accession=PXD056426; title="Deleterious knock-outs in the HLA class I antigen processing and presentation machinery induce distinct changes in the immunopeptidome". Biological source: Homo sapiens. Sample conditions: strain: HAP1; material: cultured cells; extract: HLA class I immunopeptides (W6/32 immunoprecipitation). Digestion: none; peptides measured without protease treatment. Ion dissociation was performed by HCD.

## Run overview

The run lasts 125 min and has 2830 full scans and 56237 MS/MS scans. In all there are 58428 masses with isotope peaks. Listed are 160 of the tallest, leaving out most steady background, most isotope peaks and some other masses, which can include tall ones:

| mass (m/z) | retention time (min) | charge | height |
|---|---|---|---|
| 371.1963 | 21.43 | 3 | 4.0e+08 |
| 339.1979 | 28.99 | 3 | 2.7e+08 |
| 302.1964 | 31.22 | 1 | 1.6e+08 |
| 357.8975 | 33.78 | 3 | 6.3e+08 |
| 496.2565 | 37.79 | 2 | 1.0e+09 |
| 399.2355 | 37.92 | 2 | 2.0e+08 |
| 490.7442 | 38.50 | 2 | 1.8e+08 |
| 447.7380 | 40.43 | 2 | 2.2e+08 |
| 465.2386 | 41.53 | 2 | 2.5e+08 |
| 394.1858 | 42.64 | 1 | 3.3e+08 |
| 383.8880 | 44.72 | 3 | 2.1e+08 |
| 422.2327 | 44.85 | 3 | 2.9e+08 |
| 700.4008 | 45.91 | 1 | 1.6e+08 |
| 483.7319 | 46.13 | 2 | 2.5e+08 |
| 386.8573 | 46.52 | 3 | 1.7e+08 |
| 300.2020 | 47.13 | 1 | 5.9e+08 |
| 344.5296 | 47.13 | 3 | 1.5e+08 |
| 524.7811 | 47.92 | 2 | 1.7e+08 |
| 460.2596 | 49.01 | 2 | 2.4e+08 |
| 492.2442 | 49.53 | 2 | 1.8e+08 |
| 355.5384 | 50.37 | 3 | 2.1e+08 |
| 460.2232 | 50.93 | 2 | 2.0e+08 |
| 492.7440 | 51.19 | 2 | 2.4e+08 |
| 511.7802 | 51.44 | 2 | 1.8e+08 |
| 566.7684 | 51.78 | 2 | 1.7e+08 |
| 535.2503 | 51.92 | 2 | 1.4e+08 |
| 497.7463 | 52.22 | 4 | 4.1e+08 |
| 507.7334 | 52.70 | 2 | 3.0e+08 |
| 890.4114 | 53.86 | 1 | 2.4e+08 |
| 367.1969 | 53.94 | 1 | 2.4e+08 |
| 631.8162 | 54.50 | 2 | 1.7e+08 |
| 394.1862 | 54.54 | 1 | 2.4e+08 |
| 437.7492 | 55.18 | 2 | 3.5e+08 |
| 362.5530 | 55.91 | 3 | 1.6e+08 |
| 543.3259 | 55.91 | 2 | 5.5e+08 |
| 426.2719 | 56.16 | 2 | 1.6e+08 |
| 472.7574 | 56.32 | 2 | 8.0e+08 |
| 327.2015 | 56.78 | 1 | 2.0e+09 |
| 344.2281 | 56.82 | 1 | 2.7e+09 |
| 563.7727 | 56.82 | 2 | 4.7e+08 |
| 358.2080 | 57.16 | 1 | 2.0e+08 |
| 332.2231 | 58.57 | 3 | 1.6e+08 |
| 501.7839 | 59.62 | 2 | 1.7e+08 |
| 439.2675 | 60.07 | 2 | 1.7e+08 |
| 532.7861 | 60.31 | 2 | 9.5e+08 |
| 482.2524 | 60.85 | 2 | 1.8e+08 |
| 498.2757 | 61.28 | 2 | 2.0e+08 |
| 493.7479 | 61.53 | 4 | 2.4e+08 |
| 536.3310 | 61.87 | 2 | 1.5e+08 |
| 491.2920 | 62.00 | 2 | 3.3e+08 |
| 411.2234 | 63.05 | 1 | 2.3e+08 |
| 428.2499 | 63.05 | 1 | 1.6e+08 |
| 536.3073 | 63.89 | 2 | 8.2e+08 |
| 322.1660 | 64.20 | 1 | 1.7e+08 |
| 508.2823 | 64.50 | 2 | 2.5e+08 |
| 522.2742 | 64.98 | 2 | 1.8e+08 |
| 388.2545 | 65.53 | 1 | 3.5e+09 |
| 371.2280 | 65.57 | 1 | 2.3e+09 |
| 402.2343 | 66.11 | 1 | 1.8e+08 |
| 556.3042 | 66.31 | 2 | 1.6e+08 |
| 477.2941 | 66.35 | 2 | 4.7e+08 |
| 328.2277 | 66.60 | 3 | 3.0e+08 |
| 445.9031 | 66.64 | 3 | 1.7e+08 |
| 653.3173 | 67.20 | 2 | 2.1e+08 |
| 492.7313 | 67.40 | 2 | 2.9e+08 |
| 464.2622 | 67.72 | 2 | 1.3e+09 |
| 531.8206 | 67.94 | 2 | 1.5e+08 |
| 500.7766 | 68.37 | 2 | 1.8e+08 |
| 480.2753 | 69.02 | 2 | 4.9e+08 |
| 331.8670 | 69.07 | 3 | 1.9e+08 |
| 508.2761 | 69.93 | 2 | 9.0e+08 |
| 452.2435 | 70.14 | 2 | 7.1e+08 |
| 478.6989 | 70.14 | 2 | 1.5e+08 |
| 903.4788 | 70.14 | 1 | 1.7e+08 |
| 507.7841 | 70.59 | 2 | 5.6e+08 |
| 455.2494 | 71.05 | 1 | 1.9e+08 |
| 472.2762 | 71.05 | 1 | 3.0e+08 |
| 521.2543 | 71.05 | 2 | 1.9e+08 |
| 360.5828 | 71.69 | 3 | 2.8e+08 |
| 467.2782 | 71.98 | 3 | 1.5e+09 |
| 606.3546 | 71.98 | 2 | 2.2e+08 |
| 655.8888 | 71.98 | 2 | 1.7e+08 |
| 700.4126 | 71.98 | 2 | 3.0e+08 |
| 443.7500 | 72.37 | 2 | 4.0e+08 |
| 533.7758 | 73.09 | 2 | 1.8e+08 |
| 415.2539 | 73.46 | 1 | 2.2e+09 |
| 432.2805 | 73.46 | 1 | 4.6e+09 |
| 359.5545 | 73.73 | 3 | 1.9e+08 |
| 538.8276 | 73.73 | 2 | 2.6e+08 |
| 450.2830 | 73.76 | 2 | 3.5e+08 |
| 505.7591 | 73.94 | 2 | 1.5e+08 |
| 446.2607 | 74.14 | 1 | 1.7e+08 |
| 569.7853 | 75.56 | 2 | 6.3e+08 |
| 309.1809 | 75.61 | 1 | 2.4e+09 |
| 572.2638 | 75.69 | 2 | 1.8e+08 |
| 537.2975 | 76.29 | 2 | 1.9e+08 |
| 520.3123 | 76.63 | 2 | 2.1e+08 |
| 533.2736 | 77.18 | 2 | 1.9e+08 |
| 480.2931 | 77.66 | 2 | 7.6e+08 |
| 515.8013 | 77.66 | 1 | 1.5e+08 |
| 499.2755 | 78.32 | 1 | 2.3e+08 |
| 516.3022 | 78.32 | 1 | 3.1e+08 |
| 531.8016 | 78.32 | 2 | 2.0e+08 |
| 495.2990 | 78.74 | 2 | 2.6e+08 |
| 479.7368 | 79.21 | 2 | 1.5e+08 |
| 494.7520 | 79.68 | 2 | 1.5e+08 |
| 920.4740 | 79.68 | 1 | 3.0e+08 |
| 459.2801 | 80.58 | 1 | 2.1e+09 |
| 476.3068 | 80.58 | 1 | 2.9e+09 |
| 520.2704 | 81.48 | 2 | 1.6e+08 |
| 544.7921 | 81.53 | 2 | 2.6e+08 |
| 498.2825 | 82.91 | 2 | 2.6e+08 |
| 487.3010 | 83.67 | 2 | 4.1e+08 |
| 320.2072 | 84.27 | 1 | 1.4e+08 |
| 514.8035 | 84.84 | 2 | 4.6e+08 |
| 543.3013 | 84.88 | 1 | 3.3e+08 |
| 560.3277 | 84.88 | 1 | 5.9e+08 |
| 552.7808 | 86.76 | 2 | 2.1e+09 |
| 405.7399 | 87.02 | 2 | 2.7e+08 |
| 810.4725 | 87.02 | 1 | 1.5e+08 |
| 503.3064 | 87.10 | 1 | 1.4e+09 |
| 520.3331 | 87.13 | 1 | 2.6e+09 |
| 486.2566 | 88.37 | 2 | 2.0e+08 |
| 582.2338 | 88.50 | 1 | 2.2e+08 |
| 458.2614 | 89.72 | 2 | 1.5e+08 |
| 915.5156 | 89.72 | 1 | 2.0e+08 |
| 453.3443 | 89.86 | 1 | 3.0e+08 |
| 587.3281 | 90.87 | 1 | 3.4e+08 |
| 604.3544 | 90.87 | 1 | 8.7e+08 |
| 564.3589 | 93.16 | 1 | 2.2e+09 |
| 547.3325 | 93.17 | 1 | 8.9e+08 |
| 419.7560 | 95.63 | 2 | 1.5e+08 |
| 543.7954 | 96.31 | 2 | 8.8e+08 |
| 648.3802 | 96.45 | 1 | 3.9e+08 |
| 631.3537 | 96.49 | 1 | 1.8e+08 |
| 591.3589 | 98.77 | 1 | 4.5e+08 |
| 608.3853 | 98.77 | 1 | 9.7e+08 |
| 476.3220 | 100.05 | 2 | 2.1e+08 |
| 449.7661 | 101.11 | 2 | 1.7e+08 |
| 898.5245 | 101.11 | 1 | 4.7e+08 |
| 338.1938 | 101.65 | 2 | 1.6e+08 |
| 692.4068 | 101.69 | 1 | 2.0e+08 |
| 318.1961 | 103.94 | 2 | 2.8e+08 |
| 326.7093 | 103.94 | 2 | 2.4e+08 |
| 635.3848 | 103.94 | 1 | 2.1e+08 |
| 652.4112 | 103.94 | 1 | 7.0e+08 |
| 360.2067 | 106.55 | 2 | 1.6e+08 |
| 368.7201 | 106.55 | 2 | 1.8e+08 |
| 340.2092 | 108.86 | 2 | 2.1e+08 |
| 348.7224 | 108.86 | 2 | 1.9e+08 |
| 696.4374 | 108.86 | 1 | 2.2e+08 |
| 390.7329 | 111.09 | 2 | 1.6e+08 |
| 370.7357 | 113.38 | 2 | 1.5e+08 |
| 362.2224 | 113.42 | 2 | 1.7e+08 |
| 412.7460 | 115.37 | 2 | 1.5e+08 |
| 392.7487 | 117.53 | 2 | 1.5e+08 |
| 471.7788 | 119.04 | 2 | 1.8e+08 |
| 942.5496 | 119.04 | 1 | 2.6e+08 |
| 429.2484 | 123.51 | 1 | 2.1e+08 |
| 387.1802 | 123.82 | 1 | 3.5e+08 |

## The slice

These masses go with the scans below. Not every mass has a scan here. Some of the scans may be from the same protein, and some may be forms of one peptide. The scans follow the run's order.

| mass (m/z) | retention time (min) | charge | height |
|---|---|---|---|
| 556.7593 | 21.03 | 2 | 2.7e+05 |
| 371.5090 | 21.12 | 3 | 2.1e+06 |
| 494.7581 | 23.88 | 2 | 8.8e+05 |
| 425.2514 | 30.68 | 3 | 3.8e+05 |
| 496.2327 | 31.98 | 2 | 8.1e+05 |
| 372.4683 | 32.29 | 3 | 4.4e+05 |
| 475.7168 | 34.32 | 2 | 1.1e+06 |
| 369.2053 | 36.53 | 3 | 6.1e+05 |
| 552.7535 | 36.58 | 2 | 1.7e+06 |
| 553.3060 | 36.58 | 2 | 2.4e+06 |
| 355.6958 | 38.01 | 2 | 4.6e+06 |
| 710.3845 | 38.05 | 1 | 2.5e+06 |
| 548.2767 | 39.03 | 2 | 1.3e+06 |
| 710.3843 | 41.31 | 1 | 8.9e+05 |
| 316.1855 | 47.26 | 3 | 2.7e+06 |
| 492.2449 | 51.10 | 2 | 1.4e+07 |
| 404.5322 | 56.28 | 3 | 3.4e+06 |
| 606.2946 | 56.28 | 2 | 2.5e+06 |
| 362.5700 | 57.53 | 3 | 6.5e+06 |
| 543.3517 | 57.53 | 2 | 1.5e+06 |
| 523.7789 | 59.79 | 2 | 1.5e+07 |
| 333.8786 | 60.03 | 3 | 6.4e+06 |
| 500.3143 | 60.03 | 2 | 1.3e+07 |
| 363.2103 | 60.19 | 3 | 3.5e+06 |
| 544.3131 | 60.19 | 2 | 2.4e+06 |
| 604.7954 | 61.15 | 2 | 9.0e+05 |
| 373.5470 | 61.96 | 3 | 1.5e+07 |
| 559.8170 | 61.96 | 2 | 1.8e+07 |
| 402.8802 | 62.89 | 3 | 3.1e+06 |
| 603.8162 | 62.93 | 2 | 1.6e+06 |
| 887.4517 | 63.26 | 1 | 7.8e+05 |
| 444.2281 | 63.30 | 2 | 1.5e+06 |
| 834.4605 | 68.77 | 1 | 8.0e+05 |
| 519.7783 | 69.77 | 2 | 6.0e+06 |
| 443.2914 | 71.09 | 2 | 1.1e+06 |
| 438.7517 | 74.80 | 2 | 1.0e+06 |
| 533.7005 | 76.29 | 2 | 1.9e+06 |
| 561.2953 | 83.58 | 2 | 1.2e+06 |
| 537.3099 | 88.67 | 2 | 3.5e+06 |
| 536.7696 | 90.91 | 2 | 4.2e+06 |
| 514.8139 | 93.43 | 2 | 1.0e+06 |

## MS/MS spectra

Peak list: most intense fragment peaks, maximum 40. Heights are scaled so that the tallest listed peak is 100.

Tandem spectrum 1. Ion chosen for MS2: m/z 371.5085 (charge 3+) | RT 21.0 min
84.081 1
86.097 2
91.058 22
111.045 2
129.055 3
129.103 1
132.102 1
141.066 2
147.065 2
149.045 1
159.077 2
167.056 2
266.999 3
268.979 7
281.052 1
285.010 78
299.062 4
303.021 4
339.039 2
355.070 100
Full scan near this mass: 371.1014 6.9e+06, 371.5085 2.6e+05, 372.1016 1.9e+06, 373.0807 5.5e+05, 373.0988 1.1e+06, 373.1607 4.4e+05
Likeliest peptide: GEDHGHKGYL
Certainty: tentative
Source protein: Bleomycin hydrolase (BLMH, Q13867), if the peptide is right
Assignments: 132.10 [y1] | 159.08 [a2] | 84.08 [imm(K-17)] | 86.10 [imm(L/I)]

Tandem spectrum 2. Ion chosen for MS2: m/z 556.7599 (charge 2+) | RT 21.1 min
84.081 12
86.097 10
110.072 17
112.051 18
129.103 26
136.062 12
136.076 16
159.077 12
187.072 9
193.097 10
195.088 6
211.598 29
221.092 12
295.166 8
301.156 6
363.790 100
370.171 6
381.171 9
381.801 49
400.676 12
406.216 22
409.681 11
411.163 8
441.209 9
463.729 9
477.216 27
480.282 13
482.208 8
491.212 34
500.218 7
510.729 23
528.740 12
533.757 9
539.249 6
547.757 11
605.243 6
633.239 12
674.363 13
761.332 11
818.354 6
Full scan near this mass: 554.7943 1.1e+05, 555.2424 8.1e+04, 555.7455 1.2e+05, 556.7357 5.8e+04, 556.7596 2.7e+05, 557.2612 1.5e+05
Likeliest peptide: GEDHGHKGYL
Certainty: firm
Source protein: Bleomycin hydrolase (BLMH, Q13867)
Assignments: 295.17 [y2] | 480.28 [y4] | 674.36 [y6] | 406.22 [y7^2] | 463.73 [y8^2] | 187.07 [b2] | 633.24 [b6] | 761.33 [b7] | 381.17 [b7^2] | 818.35 [b8] | 409.68 [b8^2] | 491.21 [b9^2] | 400.68 [b8-18^2] | 482.21 [b9-18^2] | 159.08 [a2] | 605.24 [a6] | 547.76 [parent-18^2] | 84.08 [imm(K-17)] | 86.10 [imm(L/I)] | 110.07 [imm(H)] | 136.08 [imm(Y)]

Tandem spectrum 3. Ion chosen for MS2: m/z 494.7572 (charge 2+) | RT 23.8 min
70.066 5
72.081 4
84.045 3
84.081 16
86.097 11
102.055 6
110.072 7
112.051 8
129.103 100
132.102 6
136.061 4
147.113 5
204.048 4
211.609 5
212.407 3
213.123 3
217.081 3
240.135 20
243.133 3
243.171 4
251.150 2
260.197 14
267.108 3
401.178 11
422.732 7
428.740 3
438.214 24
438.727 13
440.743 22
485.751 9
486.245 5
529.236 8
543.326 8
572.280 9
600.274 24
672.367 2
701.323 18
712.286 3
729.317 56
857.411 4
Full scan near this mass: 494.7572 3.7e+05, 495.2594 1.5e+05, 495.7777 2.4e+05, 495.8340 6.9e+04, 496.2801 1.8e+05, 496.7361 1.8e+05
Likeliest peptide: REDAGAEKI
Certainty: firm
Source protein: Protein unc-45 homolog A (UNC45A, Q9H3U1)
Assignments: 132.10 [y1] | 260.20 [y2] | 401.18 [b3] | 529.24 [b5] | 600.27 [b6] | 729.32 [b7] | 857.41 [b8] | 243.17 [y2-17] | 712.29 [b7-17] | 572.28 [a6] | 701.32 [a7] | 485.75 [parent-18^2] | 486.25 [parent-17^2] | 84.05 [imm(E-18)] | 84.08 [imm(K-17)] | 86.10 [imm(L/I)] | 102.06 [imm(E)]

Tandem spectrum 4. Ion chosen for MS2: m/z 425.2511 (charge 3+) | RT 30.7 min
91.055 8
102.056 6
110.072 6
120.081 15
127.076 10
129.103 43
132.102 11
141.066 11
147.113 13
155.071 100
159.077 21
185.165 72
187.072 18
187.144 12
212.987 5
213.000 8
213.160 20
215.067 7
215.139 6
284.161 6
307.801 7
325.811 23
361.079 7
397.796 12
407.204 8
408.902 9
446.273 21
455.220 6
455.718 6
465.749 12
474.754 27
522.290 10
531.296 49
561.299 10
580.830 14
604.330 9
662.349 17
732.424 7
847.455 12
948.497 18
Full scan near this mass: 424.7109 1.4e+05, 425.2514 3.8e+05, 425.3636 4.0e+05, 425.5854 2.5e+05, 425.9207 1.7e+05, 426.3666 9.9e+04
Likeliest peptide: LVITDKEKAEK
Certainty: firm
Source protein: Large ribosomal subunit protein eL38 (RPL38, P63173)
Assignments: 147.11 [y1] | 604.33 [y5] | 732.42 [y6] | 847.46 [y7] | 948.50 [y8] | 474.75 [y8^2] | 531.30 [y9^2] | 580.83 [y10^2] | 213.16 [b2] | 129.10 [y1-18] | 465.75 [y8-18^2] | 522.29 [y9-18^2] | 185.17 [a2] | 102.06 [imm(E)]

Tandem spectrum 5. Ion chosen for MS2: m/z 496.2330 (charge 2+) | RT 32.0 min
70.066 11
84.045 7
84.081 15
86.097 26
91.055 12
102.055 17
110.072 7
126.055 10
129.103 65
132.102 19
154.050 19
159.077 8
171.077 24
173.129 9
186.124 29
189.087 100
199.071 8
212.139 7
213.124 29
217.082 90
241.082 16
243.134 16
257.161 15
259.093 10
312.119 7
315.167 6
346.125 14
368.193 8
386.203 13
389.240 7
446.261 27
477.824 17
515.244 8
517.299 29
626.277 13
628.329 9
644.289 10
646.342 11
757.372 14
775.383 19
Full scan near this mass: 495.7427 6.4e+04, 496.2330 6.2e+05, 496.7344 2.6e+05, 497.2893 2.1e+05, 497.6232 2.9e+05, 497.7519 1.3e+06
Likeliest peptide: SEEEAGKEL
Certainty: good
Other candidates: SEEEQKEL (speculative)
More than one sequence is compatible with the scan.
Source protein: Protein IWS1 homolog (IWS1, Q96ST2)
Assignments for the leading candidate: 132.10 [y1] | 389.24 [y3] | 446.26 [y4] | 517.30 [y5] | 646.34 [y6] | 775.38 [y7] | 217.08 [b2] | 346.13 [b3] | 243.13 [y2-18] | 628.33 [y6-18] | 757.37 [y7-18] | 199.07 [b2-18] | 189.09 [a2] | 186.12 [int. GK] | 241.08 [int. EE-18] | 257.16 [int. AGK] | 259.09 [int. EE] | 315.17 [int. GKE] | 386.20 [int. EAGK] | 84.05 [imm(E-18)] | 84.08 [imm(K-17)] | 86.10 [imm(L/I)] | 102.06 [imm(E)]

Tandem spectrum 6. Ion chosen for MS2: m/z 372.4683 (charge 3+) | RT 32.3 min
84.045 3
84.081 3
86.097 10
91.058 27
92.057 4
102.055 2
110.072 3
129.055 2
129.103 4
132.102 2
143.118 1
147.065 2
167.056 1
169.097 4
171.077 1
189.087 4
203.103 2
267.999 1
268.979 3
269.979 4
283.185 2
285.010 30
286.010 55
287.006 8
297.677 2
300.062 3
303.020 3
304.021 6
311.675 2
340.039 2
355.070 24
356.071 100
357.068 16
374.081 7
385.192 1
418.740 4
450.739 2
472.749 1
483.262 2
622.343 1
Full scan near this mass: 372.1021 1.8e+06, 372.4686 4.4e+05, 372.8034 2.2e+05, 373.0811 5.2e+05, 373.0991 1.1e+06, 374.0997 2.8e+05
Likeliest peptide: no reliable match

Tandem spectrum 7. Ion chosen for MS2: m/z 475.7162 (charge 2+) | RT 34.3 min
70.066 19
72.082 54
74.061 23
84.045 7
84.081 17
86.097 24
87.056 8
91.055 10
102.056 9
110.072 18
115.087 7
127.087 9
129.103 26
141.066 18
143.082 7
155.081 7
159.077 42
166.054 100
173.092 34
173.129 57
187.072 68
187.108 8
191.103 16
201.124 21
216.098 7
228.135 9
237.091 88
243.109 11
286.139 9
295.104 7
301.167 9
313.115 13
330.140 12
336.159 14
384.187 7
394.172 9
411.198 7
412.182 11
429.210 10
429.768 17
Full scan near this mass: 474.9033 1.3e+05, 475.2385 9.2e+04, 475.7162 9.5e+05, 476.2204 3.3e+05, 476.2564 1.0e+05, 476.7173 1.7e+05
Likeliest peptide: GEVSNGAVAM[Oxidation]
Certainty: firm
Source protein: Transformation/transcription domain-associated protein (TRRAP, Q9Y4A5)
Assignments: 166.05 [y1] | 237.09 [y2] | 336.16 [y3] | 187.07 [b2] | 286.14 [b3] | 173.09 [y2-64] | 159.08 [a2] | 187.11 [int. VS] | 228.14 [int. GAV] | 243.11 [int. NGA] | 330.14 [int. SNGA] | 72.08 [imm(V)] | 84.05 [imm(E-18)] | 87.06 [imm(N)] | 102.06 [imm(E)]

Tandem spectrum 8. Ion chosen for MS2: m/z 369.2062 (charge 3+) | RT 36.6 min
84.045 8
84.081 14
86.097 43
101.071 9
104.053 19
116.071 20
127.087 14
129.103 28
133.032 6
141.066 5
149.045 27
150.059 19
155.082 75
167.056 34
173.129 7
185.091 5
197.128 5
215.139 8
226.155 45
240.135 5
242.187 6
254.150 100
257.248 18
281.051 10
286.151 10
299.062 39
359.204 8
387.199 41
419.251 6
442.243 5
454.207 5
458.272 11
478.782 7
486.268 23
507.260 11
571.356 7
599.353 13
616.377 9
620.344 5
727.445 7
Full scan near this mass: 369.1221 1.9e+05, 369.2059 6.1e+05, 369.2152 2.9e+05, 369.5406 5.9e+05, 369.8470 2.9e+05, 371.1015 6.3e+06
Likeliest peptide: RETVIKQTM
Certainty: firm
Source protein: Translation machinery-associated protein 16 (TMA16, Q96EY4)
Assignments: 150.06 [y1] | 507.26 [y4] | 620.34 [y5] | 286.15 [b2] | 387.20 [b3] | 486.27 [b4] | 599.35 [b5] | 727.45 [b6] | 478.78 [b8^2] | 419.25 [b7-18^2] | 359.20 [a3] | 458.27 [a4] | 571.36 [a5] | 84.05 [imm(E-18)] | 84.08 [imm(K-17)] | 86.10 [imm(L/I)] | 101.07 [imm(Q)] | 104.05 [imm(M)]

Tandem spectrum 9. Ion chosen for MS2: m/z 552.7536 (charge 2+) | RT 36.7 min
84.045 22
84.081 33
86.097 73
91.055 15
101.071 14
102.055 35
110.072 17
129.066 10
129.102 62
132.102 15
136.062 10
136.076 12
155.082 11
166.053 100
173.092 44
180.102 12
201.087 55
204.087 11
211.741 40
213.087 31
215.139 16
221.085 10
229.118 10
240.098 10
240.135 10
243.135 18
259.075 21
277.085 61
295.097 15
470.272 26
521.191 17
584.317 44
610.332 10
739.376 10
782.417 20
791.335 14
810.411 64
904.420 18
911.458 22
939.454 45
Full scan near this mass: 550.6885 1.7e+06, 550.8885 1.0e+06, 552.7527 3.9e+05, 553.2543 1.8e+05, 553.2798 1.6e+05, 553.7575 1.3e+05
Likeliest peptide: AELRNPEEM[Oxidation]
Certainty: firm
Source protein: Tubulin-specific chaperone D (TBCD, Q9BTW9)
Assignments: 166.05 [y1] | 295.10 [y2] | 521.19 [y4] | 791.34 [y6] | 904.42 [y7] | 201.09 [b2] | 470.27 [b4] | 584.32 [b5] | 810.41 [b7] | 939.45 [b8] | 277.09 [y2-18] | 173.09 [a2] | 782.42 [a7] | 911.46 [a8] | 215.14 [int. EL-28] | 243.14 [int. EL] | 84.05 [imm(E-18)] | 86.10 [imm(L/I)] | 102.06 [imm(E)]

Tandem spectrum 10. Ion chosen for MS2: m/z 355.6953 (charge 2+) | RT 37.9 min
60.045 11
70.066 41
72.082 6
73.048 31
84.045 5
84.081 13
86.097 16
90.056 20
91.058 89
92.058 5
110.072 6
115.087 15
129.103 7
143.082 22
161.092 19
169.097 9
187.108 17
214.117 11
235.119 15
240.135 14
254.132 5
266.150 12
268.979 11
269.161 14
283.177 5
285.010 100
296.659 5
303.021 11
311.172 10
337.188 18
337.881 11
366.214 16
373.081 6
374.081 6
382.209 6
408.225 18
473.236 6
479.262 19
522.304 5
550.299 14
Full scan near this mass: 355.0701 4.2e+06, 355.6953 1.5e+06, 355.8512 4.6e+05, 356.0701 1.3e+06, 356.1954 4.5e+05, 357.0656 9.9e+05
Likeliest peptide: PAPAAAAAA
Certainty: good
Assignments: 90.06 [y1] | 161.09 [y2] | 169.10 [b2] | 266.15 [b3] | 337.19 [b4] | 408.23 [b5] | 479.26 [b6] | 550.30 [b7] | 143.08 [y2-18] | 214.12 [y3-18] | 522.30 [a7] | 240.14 [int. APA] | 311.17 [int. APAA] | 382.21 [int. PAAAA] | 70.07 [imm(P)]

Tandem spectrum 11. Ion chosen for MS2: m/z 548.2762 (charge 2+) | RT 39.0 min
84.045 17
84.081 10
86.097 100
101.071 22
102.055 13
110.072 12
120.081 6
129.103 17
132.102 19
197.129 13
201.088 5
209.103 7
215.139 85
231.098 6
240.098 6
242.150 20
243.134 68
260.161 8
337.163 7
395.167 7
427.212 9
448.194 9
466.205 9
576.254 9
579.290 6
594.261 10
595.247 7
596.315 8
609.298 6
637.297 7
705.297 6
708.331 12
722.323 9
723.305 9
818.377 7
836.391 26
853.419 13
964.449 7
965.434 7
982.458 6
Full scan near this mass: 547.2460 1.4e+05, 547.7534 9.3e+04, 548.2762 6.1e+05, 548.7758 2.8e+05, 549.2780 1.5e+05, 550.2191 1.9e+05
Likeliest peptide: LEEQHAQQL
Certainty: firm
Source protein: Centriolar coiled-coil protein of 110 kDa (CCP110, O43303)
Assignments: 132.10 [y1] | 260.16 [y2] | 596.32 [y5] | 853.42 [y7] | 427.21 [y7^2] | 982.46 [y8] | 243.13 [b2] | 637.30 [b5] | 708.33 [b6] | 836.39 [b7] | 964.45 [b8] | 242.15 [y2-18] | 579.29 [y5-17] | 965.43 [y8-17] | 818.38 [b7-18] | 215.14 [a2] | 609.30 [a5] | 209.10 [int. HA] | 337.16 [int. QHA] | 395.17 [int. EQH] | 466.21 [int. EQHA] | 84.05 [imm(E-18)] | 86.10 [imm(L/I)] | 101.07 [imm(Q)] | 102.06 [imm(E)] | 110.07 [imm(H)]

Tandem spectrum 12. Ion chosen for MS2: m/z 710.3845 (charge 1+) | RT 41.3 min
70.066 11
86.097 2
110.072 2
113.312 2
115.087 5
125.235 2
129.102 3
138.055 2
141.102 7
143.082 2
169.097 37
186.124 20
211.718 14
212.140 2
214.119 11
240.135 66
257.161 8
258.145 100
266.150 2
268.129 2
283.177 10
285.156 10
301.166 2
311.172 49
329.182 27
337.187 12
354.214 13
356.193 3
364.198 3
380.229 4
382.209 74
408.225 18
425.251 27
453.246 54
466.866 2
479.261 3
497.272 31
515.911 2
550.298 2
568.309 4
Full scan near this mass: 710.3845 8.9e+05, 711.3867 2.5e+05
Likeliest peptide: AAAPAAPAA
Certainty: good
Other candidates: AAAAPAAPA (speculative)
More than one sequence is compatible with the scan.
Source protein: E3 ubiquitin-protein ligase ZNRF2 (ZNRF2, Q8NHG8)
Assignments for the leading candidate: 258.15 [y3] | 329.18 [y4] | 497.27 [y6] | 568.31 [y7] | 143.08 [b2] | 214.12 [b3] | 311.17 [b4] | 382.21 [b5] | 453.25 [b6] | 550.30 [b7] | 240.14 [y3-18] | 364.20 [b5-18] | 115.09 [a2] | 186.12 [a3] | 283.18 [a4] | 354.21 [a5] | 425.25 [a6] | 141.10 [int. AP-28] | 169.10 [int. AP] | 337.19 [int. PAAP] | 408.23 [int. PAAPA] | 70.07 [imm(P)]

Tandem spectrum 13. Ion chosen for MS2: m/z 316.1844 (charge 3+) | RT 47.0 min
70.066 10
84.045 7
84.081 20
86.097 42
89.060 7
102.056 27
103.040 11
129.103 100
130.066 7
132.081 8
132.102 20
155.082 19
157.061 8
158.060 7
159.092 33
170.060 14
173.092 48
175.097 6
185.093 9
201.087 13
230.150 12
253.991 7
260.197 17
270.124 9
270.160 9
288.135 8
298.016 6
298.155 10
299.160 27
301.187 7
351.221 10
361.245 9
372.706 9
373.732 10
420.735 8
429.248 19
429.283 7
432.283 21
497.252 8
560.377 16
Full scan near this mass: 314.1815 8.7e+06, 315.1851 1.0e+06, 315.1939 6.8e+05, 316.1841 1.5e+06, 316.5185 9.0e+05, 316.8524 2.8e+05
Likeliest peptide: AEWKATKL
Certainty: firm
Source protein: Phosducin-like protein 3 (PDCL3, Q9H2J4)
Assignments: 132.10 [y1] | 260.20 [y2] | 361.25 [y3] | 432.28 [y4] | 560.38 [y5] | 373.73 [y6^2] | 201.09 [b2] | 429.25 [y7-18^2] | 497.25 [b4-18] | 173.09 [a2] | 301.19 [int. KAT] | 429.28 [int. KATK] | 84.05 [imm(E-18)] | 84.08 [imm(K-17)] | 86.10 [imm(L/I)] | 102.06 [imm(E)] | 159.09 [imm(W)]

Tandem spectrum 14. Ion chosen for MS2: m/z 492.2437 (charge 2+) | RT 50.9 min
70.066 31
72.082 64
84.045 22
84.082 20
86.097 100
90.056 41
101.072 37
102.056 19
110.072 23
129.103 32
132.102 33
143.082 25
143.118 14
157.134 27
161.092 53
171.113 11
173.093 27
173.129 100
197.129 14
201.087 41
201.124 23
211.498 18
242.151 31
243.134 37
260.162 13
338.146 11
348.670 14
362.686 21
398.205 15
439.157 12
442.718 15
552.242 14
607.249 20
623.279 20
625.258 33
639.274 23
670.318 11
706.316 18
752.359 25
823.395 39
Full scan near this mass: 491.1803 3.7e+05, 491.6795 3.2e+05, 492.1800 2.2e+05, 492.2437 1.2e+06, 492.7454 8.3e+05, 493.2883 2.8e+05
Likeliest peptide: SLDEHGIAAA
Certainty: good
Other candidates: AEHADTVQL (speculative)
More than one sequence is compatible with the scan.
Source protein: Myotubularin-related protein 5 (SBF1, O95248)
Assignments for the leading candidate: 90.06 [y1] | 161.09 [y2] | 201.12 [b2] | 639.27 [b6] | 752.36 [b7] | 823.40 [b8] | 143.08 [y2-18] | 173.13 [a2] | 242.15 [int. GIA] | 439.16 [int. DEHG] | 84.05 [imm(E-18)] | 86.10 [imm(L/I)] | 102.06 [imm(E)] | 110.07 [imm(H)]

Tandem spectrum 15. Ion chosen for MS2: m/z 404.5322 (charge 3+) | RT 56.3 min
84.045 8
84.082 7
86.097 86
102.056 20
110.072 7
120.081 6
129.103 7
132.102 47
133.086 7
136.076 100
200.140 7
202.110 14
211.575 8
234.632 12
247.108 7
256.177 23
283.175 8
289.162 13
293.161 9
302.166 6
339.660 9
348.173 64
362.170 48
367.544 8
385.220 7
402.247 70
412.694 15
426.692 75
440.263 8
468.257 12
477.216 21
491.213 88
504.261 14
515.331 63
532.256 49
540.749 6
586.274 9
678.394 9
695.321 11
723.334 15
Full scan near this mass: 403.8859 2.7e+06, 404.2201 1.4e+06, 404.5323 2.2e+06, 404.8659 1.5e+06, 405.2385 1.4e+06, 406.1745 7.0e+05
Likeliest peptide: RENWHEEVL
Certainty: firm
Source protein: Transformation/transcription domain-associated protein (TRRAP, Q9Y4A5)
Assignments: 132.10 [y1] | 586.27 [b4] | 723.33 [b5] | 362.17 [b5^2] | 426.69 [b6^2] | 491.21 [b7^2] | 540.75 [b8^2] | 84.05 [imm(E-18)] | 86.10 [imm(L/I)] | 102.06 [imm(E)] | 110.07 [imm(H)]

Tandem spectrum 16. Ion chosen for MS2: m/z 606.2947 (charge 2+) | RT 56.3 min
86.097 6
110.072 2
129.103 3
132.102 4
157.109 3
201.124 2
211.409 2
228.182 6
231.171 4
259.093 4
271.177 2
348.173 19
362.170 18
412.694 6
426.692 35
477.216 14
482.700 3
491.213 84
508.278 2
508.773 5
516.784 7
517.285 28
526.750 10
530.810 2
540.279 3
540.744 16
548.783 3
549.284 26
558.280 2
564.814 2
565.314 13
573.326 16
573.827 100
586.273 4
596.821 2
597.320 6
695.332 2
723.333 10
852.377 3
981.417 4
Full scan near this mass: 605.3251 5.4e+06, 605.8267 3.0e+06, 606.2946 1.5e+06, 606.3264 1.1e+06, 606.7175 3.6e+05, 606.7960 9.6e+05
Same neutral mass as scan 15, in a different charge state and at about the same time. Shared peaks include that scan's b4, b5, b5^2, b6^2, b7^2, b8^2 and y1.
Likeliest peptide: RENWHEEVL
Certainty: firm
Source protein: Transformation/transcription domain-associated protein (TRRAP, Q9Y4A5)
Assignments: 132.10 [y1] | 231.17 [y2] | 586.27 [b4] | 723.33 [b5] | 362.17 [b5^2] | 852.38 [b6] | 426.69 [b6^2] | 981.42 [b7] | 491.21 [b7^2] | 540.74 [b8^2] | 482.70 [b7-17^2] | 558.28 [a4] | 86.10 [imm(L/I)] | 110.07 [imm(H)]

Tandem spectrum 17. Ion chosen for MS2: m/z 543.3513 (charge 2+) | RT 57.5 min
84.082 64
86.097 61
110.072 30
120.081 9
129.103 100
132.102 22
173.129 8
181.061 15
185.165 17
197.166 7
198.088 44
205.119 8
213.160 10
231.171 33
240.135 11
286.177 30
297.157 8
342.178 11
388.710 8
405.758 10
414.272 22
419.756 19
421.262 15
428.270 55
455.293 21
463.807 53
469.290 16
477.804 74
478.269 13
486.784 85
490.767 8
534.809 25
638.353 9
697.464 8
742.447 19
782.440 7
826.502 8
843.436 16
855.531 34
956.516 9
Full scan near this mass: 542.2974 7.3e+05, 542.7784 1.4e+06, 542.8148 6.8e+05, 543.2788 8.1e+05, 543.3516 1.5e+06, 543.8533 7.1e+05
Likeliest peptide: KEKKDILVL
Certainty: good
Source protein: LIX1-like protein (LIX1L, Q8IVB5)
Assignments: 132.10 [y1] | 231.17 [y2] | 742.45 [b6] | 855.53 [b7] | 428.27 [b7^2] | 477.80 [b8^2] | 213.16 [y2-18] | 240.14 [b2-18] | 419.76 [b7-17^2] | 469.29 [b8-17^2] | 84.08 [imm(K-17)] | 86.10 [imm(L/I)]

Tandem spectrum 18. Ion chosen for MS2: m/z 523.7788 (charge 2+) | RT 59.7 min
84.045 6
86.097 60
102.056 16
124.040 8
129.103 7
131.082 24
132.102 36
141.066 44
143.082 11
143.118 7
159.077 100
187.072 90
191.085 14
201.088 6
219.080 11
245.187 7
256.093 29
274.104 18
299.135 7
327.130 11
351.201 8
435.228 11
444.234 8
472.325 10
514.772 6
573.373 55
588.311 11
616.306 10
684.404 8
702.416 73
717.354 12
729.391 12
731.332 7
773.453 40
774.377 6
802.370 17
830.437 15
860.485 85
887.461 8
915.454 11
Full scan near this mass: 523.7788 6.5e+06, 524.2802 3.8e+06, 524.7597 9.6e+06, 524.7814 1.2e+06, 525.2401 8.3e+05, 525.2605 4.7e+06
Likeliest peptide: GESAETRALL
Certainty: firm
Source protein: Tubulin-specific chaperone D (TBCD, Q9BTW9)
Assignments: 132.10 [y1] | 245.19 [y2] | 472.33 [y4] | 573.37 [y5] | 702.42 [y6] | 773.45 [y7] | 860.49 [y8] | 187.07 [b2] | 274.10 [b3] | 731.33 [b7] | 802.37 [b8] | 915.45 [b9] | 684.40 [y6-18] | 256.09 [b3-18] | 327.13 [b4-18] | 159.08 [a2] | 774.38 [a8] | 887.46 [a9] | 514.77 [parent-18^2] | 201.09 [int. AE] | 84.05 [imm(E-18)] | 86.10 [imm(L/I)] | 102.06 [imm(E)]

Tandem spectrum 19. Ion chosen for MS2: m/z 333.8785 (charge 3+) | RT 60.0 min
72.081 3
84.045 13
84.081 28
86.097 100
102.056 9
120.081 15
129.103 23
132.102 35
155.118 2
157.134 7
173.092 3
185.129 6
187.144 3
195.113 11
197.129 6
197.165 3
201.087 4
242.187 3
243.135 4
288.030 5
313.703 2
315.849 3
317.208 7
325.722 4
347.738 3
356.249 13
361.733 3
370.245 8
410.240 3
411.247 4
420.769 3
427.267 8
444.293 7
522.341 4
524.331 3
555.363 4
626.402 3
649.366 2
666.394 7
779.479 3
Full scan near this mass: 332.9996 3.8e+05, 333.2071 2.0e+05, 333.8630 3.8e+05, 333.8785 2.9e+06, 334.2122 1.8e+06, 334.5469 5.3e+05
Likeliest peptide: KLNAKLAEL
Certainty: firm
Source protein: S-adenosylmethionine synthase isoform type-2 (MAT2A, P31153)
Assignments: 132.10 [y1] | 242.19 [b2] | 427.27 [b4] | 555.36 [b5] | 370.25 [b7^2] | 243.14 [y2-18] | 410.24 [b4-17] | 325.72 [b6-18^2] | 361.73 [b7-17^2] | 157.13 [int. LA-28] | 173.09 [int. AE-28] | 185.13 [int. LA] | 201.09 [int. AE] | 84.05 [imm(E-18)] | 84.08 [imm(K-17)] | 86.10 [imm(L/I)] | 102.06 [imm(E)]

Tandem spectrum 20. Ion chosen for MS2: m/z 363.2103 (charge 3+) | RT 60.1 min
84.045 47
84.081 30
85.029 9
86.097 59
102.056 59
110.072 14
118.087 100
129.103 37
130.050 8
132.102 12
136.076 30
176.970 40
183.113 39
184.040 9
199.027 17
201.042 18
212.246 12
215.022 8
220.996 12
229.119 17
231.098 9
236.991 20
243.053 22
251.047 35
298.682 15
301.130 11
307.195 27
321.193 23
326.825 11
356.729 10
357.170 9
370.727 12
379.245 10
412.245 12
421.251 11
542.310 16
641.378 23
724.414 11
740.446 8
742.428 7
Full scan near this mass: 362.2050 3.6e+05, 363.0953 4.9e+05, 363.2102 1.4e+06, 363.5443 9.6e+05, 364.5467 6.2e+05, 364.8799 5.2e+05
Likeliest peptide: KLHYVVTEV
Certainty: firm
Source protein: Transformation/transcription domain-associated protein (TRRAP, Q9Y4A5)
Assignments: 118.09 [y1] | 379.25 [b3] | 542.31 [b4] | 641.38 [b5] | 321.19 [b5^2] | 740.45 [b6] | 370.73 [b6^2] | 421.25 [b7^2] | 229.12 [y2-18] | 412.25 [b7-18^2] | 84.05 [imm(E-18)] | 84.08 [imm(K-17)] | 86.10 [imm(L/I)] | 102.06 [imm(E)] | 110.07 [imm(H)] | 136.08 [imm(Y)]

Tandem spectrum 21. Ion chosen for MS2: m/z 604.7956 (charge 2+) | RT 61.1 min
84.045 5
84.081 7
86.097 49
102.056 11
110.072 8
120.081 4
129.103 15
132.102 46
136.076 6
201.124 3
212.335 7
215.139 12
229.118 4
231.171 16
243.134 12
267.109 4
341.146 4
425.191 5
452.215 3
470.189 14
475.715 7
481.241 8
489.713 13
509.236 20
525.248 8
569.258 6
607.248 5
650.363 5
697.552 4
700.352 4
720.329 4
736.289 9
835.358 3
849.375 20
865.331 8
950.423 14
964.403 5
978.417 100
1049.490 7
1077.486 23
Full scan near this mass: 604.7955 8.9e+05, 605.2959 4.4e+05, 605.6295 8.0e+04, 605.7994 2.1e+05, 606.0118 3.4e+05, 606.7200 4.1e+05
Likeliest peptide: LEEHPGGEEVL
Certainty: firm
Source protein: Cytochrome b5 (CYB5A, P00167)
Assignments: 132.10 [y1] | 231.17 [y2] | 700.35 [y7] | 243.13 [b2] | 509.24 [b4] | 720.33 [b7] | 849.38 [b8] | 425.19 [b8^2] | 978.42 [b9] | 489.71 [b9^2] | 1077.49 [b10] | 215.14 [a2] | 481.24 [a4] | 950.42 [a9] | 1049.49 [a10] | 201.12 [int. EV-28] | 229.12 [int. EV] | 267.11 [int. EH] | 341.15 [int. PGGE] | 470.19 [int. PGGEE] | 569.26 [int. PGGEEV] | 84.05 [imm(E-18)] | 86.10 [imm(L/I)] | 102.06 [imm(E)] | 110.07 [imm(H)]

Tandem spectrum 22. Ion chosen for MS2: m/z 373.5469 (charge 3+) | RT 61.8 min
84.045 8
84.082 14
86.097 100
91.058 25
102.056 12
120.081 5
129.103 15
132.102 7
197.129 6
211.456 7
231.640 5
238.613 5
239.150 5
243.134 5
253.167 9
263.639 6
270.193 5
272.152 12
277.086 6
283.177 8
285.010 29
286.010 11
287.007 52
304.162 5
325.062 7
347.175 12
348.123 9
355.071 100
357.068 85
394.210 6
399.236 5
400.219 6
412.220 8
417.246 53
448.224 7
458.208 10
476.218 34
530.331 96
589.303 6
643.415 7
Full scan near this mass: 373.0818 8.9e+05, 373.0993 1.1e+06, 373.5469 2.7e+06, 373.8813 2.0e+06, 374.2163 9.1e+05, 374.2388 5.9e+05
Likeliest peptide: KAM[Oxidation]ELIREL
Certainty: firm
Source protein: DNA replication complex GINS protein PSF1 (GINS1, Q14691)
Assignments: 132.10 [y1] | 417.25 [y3] | 530.33 [y4] | 643.42 [y5] | 347.18 [b3] | 476.22 [b4] | 238.61 [b4^2] | 589.30 [b5] | 243.13 [y2-18] | 399.24 [y3-18] | 400.22 [y3-17] | 283.18 [b3-64] | 412.22 [b4-64] | 458.21 [b4-18] | 448.22 [a4] | 270.19 [int. IR] | 277.09 [int. M[Oxidation]E] | 348.12 [int. AM[Oxidation]E] | 84.05 [imm(E-18)] | 84.08 [imm(K-17)] | 86.10 [imm(L/I)] | 102.06 [imm(E)]

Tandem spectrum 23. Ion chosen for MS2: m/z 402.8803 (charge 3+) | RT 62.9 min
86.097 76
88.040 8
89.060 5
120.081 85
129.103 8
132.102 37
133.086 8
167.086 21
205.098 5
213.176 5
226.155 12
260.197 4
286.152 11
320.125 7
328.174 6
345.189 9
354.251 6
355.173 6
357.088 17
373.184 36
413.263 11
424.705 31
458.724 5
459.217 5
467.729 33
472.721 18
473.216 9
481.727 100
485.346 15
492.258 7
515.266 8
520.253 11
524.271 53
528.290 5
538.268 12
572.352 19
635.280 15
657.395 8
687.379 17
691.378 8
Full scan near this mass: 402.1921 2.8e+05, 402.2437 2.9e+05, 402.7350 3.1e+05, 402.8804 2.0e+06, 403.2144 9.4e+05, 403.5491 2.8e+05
Likeliest peptide: RESFDGRNIL
Certainty: firm
Source protein: Activating signal cointegrator 1 complex subunit 1 (ASCC1, Q8N9N2)
Assignments: 132.10 [y1] | 572.35 [y5] | 687.38 [y6] | 286.15 [b2] | 373.18 [b3] | 520.25 [b4] | 635.28 [b5] | 424.71 [b7^2] | 481.73 [b8^2] | 538.27 [b9^2] | 355.17 [b3-18] | 472.72 [b8-18^2] | 473.22 [b8-17^2] | 345.19 [a3] | 492.26 [a4] | 320.13 [int. FDG] | 328.17 [int. GRN] | 86.10 [imm(L/I)] | 88.04 [imm(D)] | 120.08 [imm(F)]

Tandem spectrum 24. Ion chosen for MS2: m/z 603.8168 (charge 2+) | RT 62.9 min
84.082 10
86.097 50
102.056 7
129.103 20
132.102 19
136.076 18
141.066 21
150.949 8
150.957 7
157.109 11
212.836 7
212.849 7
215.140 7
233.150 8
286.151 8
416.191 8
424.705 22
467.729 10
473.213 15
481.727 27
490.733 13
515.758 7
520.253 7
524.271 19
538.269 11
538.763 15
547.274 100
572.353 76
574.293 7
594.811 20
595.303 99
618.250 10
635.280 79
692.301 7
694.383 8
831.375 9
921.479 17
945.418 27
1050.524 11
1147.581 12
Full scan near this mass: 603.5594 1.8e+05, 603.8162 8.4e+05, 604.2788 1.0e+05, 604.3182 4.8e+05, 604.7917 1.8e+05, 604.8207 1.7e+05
The same neutral mass as scan 23, in a different charge state and at about the same time. Shared peaks include that scan's b2, b4, b5, b7^2, b8^2, b9^2, y1 and y5.
Likeliest peptide: RESFDGRNIL
Certainty: firm
Source protein: Activating signal cointegrator 1 complex subunit 1 (ASCC1, Q8N9N2)
Assignments: 132.10 [y1] | 572.35 [y5] | 921.48 [y8] | 1050.52 [y9] | 286.15 [b2] | 520.25 [b4] | 635.28 [b5] | 692.30 [b6] | 424.71 [b7^2] | 481.73 [b8^2] | 538.27 [b9^2] | 618.25 [b5-17] | 831.38 [b7-17] | 416.19 [b7-17^2] | 945.42 [b8-17] | 473.21 [b8-17^2] | 594.81 [parent-18^2] | 595.30 [parent-17^2] | 86.10 [imm(L/I)] | 102.06 [imm(E)]

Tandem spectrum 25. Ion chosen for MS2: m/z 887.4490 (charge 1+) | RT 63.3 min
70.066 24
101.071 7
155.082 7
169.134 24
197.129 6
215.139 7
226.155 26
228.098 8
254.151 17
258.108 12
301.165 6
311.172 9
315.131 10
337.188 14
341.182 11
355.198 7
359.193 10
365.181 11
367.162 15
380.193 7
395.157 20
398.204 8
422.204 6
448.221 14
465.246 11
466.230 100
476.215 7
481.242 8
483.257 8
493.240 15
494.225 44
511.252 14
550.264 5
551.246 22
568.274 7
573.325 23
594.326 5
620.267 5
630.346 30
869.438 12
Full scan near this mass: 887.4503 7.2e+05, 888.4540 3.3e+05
Likeliest peptide: QEGPVGSTL
Certainty: firm
Source protein: Myotubularin-related protein 5 (SBF1, O95248)
Assignments: 573.33 [y6] | 630.35 [y7] | 258.11 [b2] | 315.13 [b3] | 511.25 [b5] | 568.27 [b6] | 215.14 [y2-18] | 359.19 [y4-18] | 395.16 [b4-17] | 493.24 [b5-18] | 494.23 [b5-17] | 550.26 [b6-18] | 551.25 [b6-17] | 101.07 [a1] | 483.26 [a5] | 869.44 [parent-18] | 155.08 [int. GP] | 169.13 [int. PV-28] | 197.13 [int. PV] | 254.15 [int. GPV] | 311.17 [int. GPVG] | 341.18 [int. PVGS] | 70.07 [imm(P)]

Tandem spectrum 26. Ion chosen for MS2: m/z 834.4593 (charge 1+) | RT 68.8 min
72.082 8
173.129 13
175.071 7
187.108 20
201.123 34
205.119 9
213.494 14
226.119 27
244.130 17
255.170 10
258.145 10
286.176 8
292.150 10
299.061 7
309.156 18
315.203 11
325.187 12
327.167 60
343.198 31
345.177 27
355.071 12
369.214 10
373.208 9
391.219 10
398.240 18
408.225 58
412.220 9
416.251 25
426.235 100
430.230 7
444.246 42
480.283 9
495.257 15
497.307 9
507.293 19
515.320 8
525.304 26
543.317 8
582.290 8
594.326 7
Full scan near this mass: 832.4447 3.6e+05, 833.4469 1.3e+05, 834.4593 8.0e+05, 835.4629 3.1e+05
Likeliest peptide: TVGSVVSSV
Certainty: firm
Source protein: YTH domain-containing family protein 1 (YTHDF1, Q9BYJ9)
Assignments: 205.12 [y2] | 292.15 [y3] | 391.22 [y4] | 201.12 [b2] | 258.15 [b3] | 345.18 [b4] | 444.25 [b5] | 543.32 [b6] | 187.11 [y2-18] | 373.21 [y4-18] | 327.17 [b4-18] | 426.24 [b5-18] | 525.30 [b6-18] | 173.13 [a2] | 416.25 [a5] | 515.32 [a6] | 175.07 [int. SS] | 226.12 [int. VGS-18] | 244.13 [int. VGS] | 286.18 [int. SVV] | 343.20 [int. VGSV] | 72.08 [imm(V)]

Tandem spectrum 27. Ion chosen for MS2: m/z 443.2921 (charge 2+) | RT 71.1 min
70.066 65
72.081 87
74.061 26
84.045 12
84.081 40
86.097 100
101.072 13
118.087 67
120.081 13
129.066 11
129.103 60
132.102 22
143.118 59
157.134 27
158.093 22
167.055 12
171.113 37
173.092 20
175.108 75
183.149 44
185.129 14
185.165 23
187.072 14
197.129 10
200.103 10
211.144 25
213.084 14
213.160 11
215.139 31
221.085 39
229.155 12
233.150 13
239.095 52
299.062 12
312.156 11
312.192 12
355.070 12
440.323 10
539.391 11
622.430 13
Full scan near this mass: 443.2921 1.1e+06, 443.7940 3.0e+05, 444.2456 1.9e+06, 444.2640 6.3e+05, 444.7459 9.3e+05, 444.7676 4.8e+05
Likeliest peptide: KIVVVTAGV
Certainty: firm
Source protein: L-lactate dehydrogenase B chain (LDHB, P07195)
Assignments: 118.09 [y1] | 175.11 [y2] | 440.32 [b4] | 539.39 [b5] | 622.43 [b6-18] | 72.08 [imm(V)] | 74.06 [imm(T)] | 84.08 [imm(K-17)] | 86.10 [imm(L/I)]

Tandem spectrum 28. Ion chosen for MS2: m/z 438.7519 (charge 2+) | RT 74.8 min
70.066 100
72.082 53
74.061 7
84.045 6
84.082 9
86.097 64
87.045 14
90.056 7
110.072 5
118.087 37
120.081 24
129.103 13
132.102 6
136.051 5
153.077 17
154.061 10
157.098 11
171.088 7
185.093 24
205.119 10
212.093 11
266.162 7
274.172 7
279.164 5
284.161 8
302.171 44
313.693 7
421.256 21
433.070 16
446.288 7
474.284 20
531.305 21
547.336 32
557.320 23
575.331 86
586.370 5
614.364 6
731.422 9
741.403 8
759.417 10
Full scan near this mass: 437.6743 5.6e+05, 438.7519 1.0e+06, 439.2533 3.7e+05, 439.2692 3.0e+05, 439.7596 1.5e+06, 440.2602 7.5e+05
Likeliest peptide: RLGFTPSV
Certainty: firm
Source protein: Transformation/transcription domain-associated protein (TRRAP, Q9Y4A5)
Assignments: 118.09 [y1] | 205.12 [y2] | 302.17 [y3] | 474.28 [b4] | 575.33 [b5] | 759.42 [b7] | 284.16 [y3-18] | 557.32 [b5-18] | 279.16 [b5-18^2] | 741.40 [b7-18] | 446.29 [a4] | 547.34 [a5] | 731.42 [a7] | 157.10 [int. PS-28] | 185.09 [int. PS] | 70.07 [imm(P)] | 72.08 [imm(V)] | 74.06 [imm(T)] | 86.10 [imm(L/I)] | 120.08 [imm(F)]

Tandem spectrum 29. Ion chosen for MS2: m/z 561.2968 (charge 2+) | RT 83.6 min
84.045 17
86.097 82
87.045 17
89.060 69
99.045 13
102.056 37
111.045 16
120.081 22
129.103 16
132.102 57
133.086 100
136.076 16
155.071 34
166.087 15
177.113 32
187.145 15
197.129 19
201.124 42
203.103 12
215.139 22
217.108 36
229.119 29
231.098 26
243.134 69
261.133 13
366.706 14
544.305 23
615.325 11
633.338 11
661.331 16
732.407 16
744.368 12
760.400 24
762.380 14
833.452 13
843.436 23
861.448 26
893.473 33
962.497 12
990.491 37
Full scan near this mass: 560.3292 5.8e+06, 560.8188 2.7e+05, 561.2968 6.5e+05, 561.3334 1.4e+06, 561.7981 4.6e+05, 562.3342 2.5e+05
Likeliest peptide: VEFREVTEL
Certainty: firm
Source protein: Transcription initiation factor IIA subunit 2 (GTF2A2, P52657)
Assignments: 132.10 [y1] | 893.47 [y7] | 229.12 [b2] | 661.33 [b5] | 760.40 [b6] | 861.45 [b7] | 990.49 [b8] | 243.13 [y2-18] | 843.44 [b7-18] | 201.12 [a2] | 633.34 [a5] | 732.41 [a6] | 833.45 [a7] | 962.50 [a8] | 203.10 [int. TE-28] | 231.10 [int. TE] | 84.05 [imm(E-18)] | 86.10 [imm(L/I)] | 102.06 [imm(E)] | 120.08 [imm(F)]

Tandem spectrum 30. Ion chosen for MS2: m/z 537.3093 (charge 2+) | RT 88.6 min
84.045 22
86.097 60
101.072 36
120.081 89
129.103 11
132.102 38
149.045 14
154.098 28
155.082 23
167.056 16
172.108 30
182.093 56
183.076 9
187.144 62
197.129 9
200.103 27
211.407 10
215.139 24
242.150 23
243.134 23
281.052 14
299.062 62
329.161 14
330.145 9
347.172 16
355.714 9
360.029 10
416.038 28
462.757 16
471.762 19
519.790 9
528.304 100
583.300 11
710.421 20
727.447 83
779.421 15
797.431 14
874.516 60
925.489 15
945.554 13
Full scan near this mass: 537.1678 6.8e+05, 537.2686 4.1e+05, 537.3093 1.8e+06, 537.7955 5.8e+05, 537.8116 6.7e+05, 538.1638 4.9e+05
Likeliest peptide: QAFPRITQL
Certainty: firm
Source protein: Tubulin-specific chaperone D (TBCD, Q9BTW9)
Assignments: 132.10 [y1] | 727.45 [y6] | 874.52 [y7] | 945.55 [y8] | 200.10 [b2] | 347.17 [b3] | 471.76 [b8^2] | 242.15 [y2-18] | 243.13 [y2-17] | 710.42 [y6-17] | 355.71 [y6-17^2] | 182.09 [b2-18] | 183.08 [b2-17] | 329.16 [b3-18] | 330.15 [b3-17] | 583.30 [b5-17] | 797.43 [b7-17] | 925.49 [b8-17] | 462.76 [b8-18^2] | 101.07 [a1] | 172.11 [a2] | 528.30 [parent-18^2] | 187.14 [int. IT-28] | 197.13 [int. IT-18] | 215.14 [int. IT] | 84.05 [imm(Q-17)] | 86.10 [imm(L/I)] | 120.08 [imm(F)]

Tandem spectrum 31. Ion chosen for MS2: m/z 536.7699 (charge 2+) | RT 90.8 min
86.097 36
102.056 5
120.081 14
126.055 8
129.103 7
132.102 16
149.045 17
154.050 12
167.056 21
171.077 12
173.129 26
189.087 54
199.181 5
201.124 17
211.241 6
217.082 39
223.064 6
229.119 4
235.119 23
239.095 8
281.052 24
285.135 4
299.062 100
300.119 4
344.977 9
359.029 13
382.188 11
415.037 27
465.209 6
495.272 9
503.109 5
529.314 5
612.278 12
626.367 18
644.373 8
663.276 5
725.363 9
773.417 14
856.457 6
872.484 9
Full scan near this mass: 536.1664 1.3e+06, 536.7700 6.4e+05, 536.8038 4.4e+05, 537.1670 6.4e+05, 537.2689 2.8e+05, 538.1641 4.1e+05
Likeliest peptide: SETEPHFIL
Certainty: firm
Source protein: Methylcytosine dioxygenase TET1 (TET1, Q8NFU7)
Assignments: 132.10 [y1] | 529.31 [y4] | 626.37 [y5] | 856.46 [y7] | 217.08 [b2] | 300.12 [b3-18] | 663.28 [b6-18] | 189.09 [a2] | 382.19 [int. PHF] | 465.21 [int. TEPH] | 495.27 [int. PHFI] | 86.10 [imm(L/I)] | 102.06 [imm(E)] | 120.08 [imm(F)]

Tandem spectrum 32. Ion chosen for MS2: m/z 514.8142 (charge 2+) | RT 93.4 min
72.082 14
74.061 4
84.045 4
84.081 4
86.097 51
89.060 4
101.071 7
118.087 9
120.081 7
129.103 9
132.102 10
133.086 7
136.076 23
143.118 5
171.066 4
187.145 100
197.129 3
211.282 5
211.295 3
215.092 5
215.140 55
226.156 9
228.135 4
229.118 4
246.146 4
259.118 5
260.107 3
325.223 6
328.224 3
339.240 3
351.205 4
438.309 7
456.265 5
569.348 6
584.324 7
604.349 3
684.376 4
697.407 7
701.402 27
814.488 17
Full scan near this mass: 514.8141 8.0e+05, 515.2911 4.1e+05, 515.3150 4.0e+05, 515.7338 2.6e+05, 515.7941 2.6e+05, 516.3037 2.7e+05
Likeliest peptide: TILPKVMQV
Certainty: firm
Source protein: Microfibrillar-associated protein 1 (MFAP1, P55081)
Assignments: 118.09 [y1] | 246.15 [y2] | 604.35 [y5] | 701.40 [y6] | 351.21 [y6^2] | 814.49 [y7] | 215.14 [b2] | 328.22 [b3] | 228.14 [y2-18] | 229.12 [y2-17] | 684.38 [y6-17] | 197.13 [b2-18] | 74.06 [a1] | 187.15 [a2] | 226.16 [int. PK] | 260.11 [int. MQ] | 325.22 [int. PKV] | 339.24 [int. LPK] | 438.31 [int. LPKV] | 456.27 [int. PKVM] | 584.32 [int. PKVMQ] | 72.08 [imm(V)] | 84.05 [imm(Q-17)] | 84.08 [imm(K-17)] | 86.10 [imm(L/I)] | 101.07 [imm(Q)]

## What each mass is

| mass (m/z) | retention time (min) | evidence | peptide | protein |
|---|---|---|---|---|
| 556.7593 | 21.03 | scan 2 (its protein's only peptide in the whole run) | GEDHGHKGYL | BLMH (rests on one peptide) |
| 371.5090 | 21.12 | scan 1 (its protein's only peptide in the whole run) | GEDHGHKGYL (uncertain) | BLMH, if the peptide is right (rests on one peptide) |
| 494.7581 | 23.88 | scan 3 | REDAGAEKI | UNC45A |
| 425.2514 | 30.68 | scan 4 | LVITDKEKAEK | RPL38 |
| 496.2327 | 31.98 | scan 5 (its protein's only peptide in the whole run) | SEEEAGKEL | IWS1 (rests on one peptide) |
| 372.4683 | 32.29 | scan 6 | unlabelled | - |
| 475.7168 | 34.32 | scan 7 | GEVSNGAVAM[Oxidation] | TRRAP |
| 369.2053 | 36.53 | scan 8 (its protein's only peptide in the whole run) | RETVIKQTM | TMA16 (rests on one peptide) |
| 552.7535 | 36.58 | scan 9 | AELRNPEEM[Oxidation] | TBCD |
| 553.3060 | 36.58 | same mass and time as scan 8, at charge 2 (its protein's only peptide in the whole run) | RETVIKQTM | TMA16 (rests on one peptide) |
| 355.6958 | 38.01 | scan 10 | PAPAAAAAA | - |
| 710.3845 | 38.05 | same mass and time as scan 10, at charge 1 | PAPAAAAAA | - |
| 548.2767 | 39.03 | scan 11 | LEEQHAQQL | CCP110 |
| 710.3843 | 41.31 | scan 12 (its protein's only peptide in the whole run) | AAAPAAPAA | ZNRF2 (rests on one peptide) |
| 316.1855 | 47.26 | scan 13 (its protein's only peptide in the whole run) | AEWKATKL | PDCL3 (rests on one peptide) |
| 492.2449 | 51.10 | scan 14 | SLDEHGIAAA | SBF1 |
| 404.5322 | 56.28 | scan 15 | RENWHEEVL | TRRAP |
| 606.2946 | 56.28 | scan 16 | RENWHEEVL | TRRAP |
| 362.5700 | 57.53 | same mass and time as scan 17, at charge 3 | KEKKDILVL | LIX1L |
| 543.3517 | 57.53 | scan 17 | KEKKDILVL | LIX1L |
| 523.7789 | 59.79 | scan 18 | GESAETRALL | TBCD |
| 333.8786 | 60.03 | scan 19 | KLNAKLAEL | MAT2A |
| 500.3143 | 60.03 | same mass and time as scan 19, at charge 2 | KLNAKLAEL | MAT2A |
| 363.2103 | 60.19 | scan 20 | KLHYVVTEV | TRRAP |
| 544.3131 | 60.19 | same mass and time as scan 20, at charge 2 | KLHYVVTEV | TRRAP |
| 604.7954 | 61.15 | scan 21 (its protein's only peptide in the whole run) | LEEHPGGEEVL | CYB5A (rests on one peptide) |
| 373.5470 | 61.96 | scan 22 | KAM[Oxidation]ELIREL | GINS1 |
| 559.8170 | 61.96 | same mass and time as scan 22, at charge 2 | KAM[Oxidation]ELIREL | GINS1 |
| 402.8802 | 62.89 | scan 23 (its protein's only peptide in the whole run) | RESFDGRNIL | ASCC1 (rests on one peptide) |
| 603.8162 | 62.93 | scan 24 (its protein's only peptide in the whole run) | RESFDGRNIL | ASCC1 (rests on one peptide) |
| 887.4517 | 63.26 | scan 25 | QEGPVGSTL | SBF1 |
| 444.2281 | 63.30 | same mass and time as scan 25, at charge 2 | QEGPVGSTL | SBF1 |
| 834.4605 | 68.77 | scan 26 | TVGSVVSSV | YTHDF1 |
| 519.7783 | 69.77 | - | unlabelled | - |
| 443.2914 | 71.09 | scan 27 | KIVVVTAGV | LDHB |
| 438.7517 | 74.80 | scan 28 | RLGFTPSV | TRRAP |
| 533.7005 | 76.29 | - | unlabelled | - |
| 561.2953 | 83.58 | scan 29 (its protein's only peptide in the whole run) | VEFREVTEL | GTF2A2 (rests on one peptide) |
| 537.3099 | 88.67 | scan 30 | QAFPRITQL | TBCD |
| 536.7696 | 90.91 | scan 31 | SETEPHFIL | TET1 |
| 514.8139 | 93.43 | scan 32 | TILPKVMQV | MFAP1 |

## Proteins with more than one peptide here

- Scans 7, 15, 16, 20 and 28: 4 peptides of Transformation/transcription domain-associated protein (TRRAP, Q9Y4A5). These scans cover residues 911-919, 1196-1205, 1991-1998 and 3329-3337 of its 3859 residues.
- Scans 9, 18 and 30: 3 peptides of Tubulin-specific chaperone D (TBCD, Q9BTW9). These scans cover residues 31-40, 762-770 and 964-972 of its 1192 residues.
- Scans 14 and 25: 2 peptides of Myotubularin-related protein 5 (SBF1, O95248). These scans cover residues 638-647 and 1715-1723 of its 1868 residues.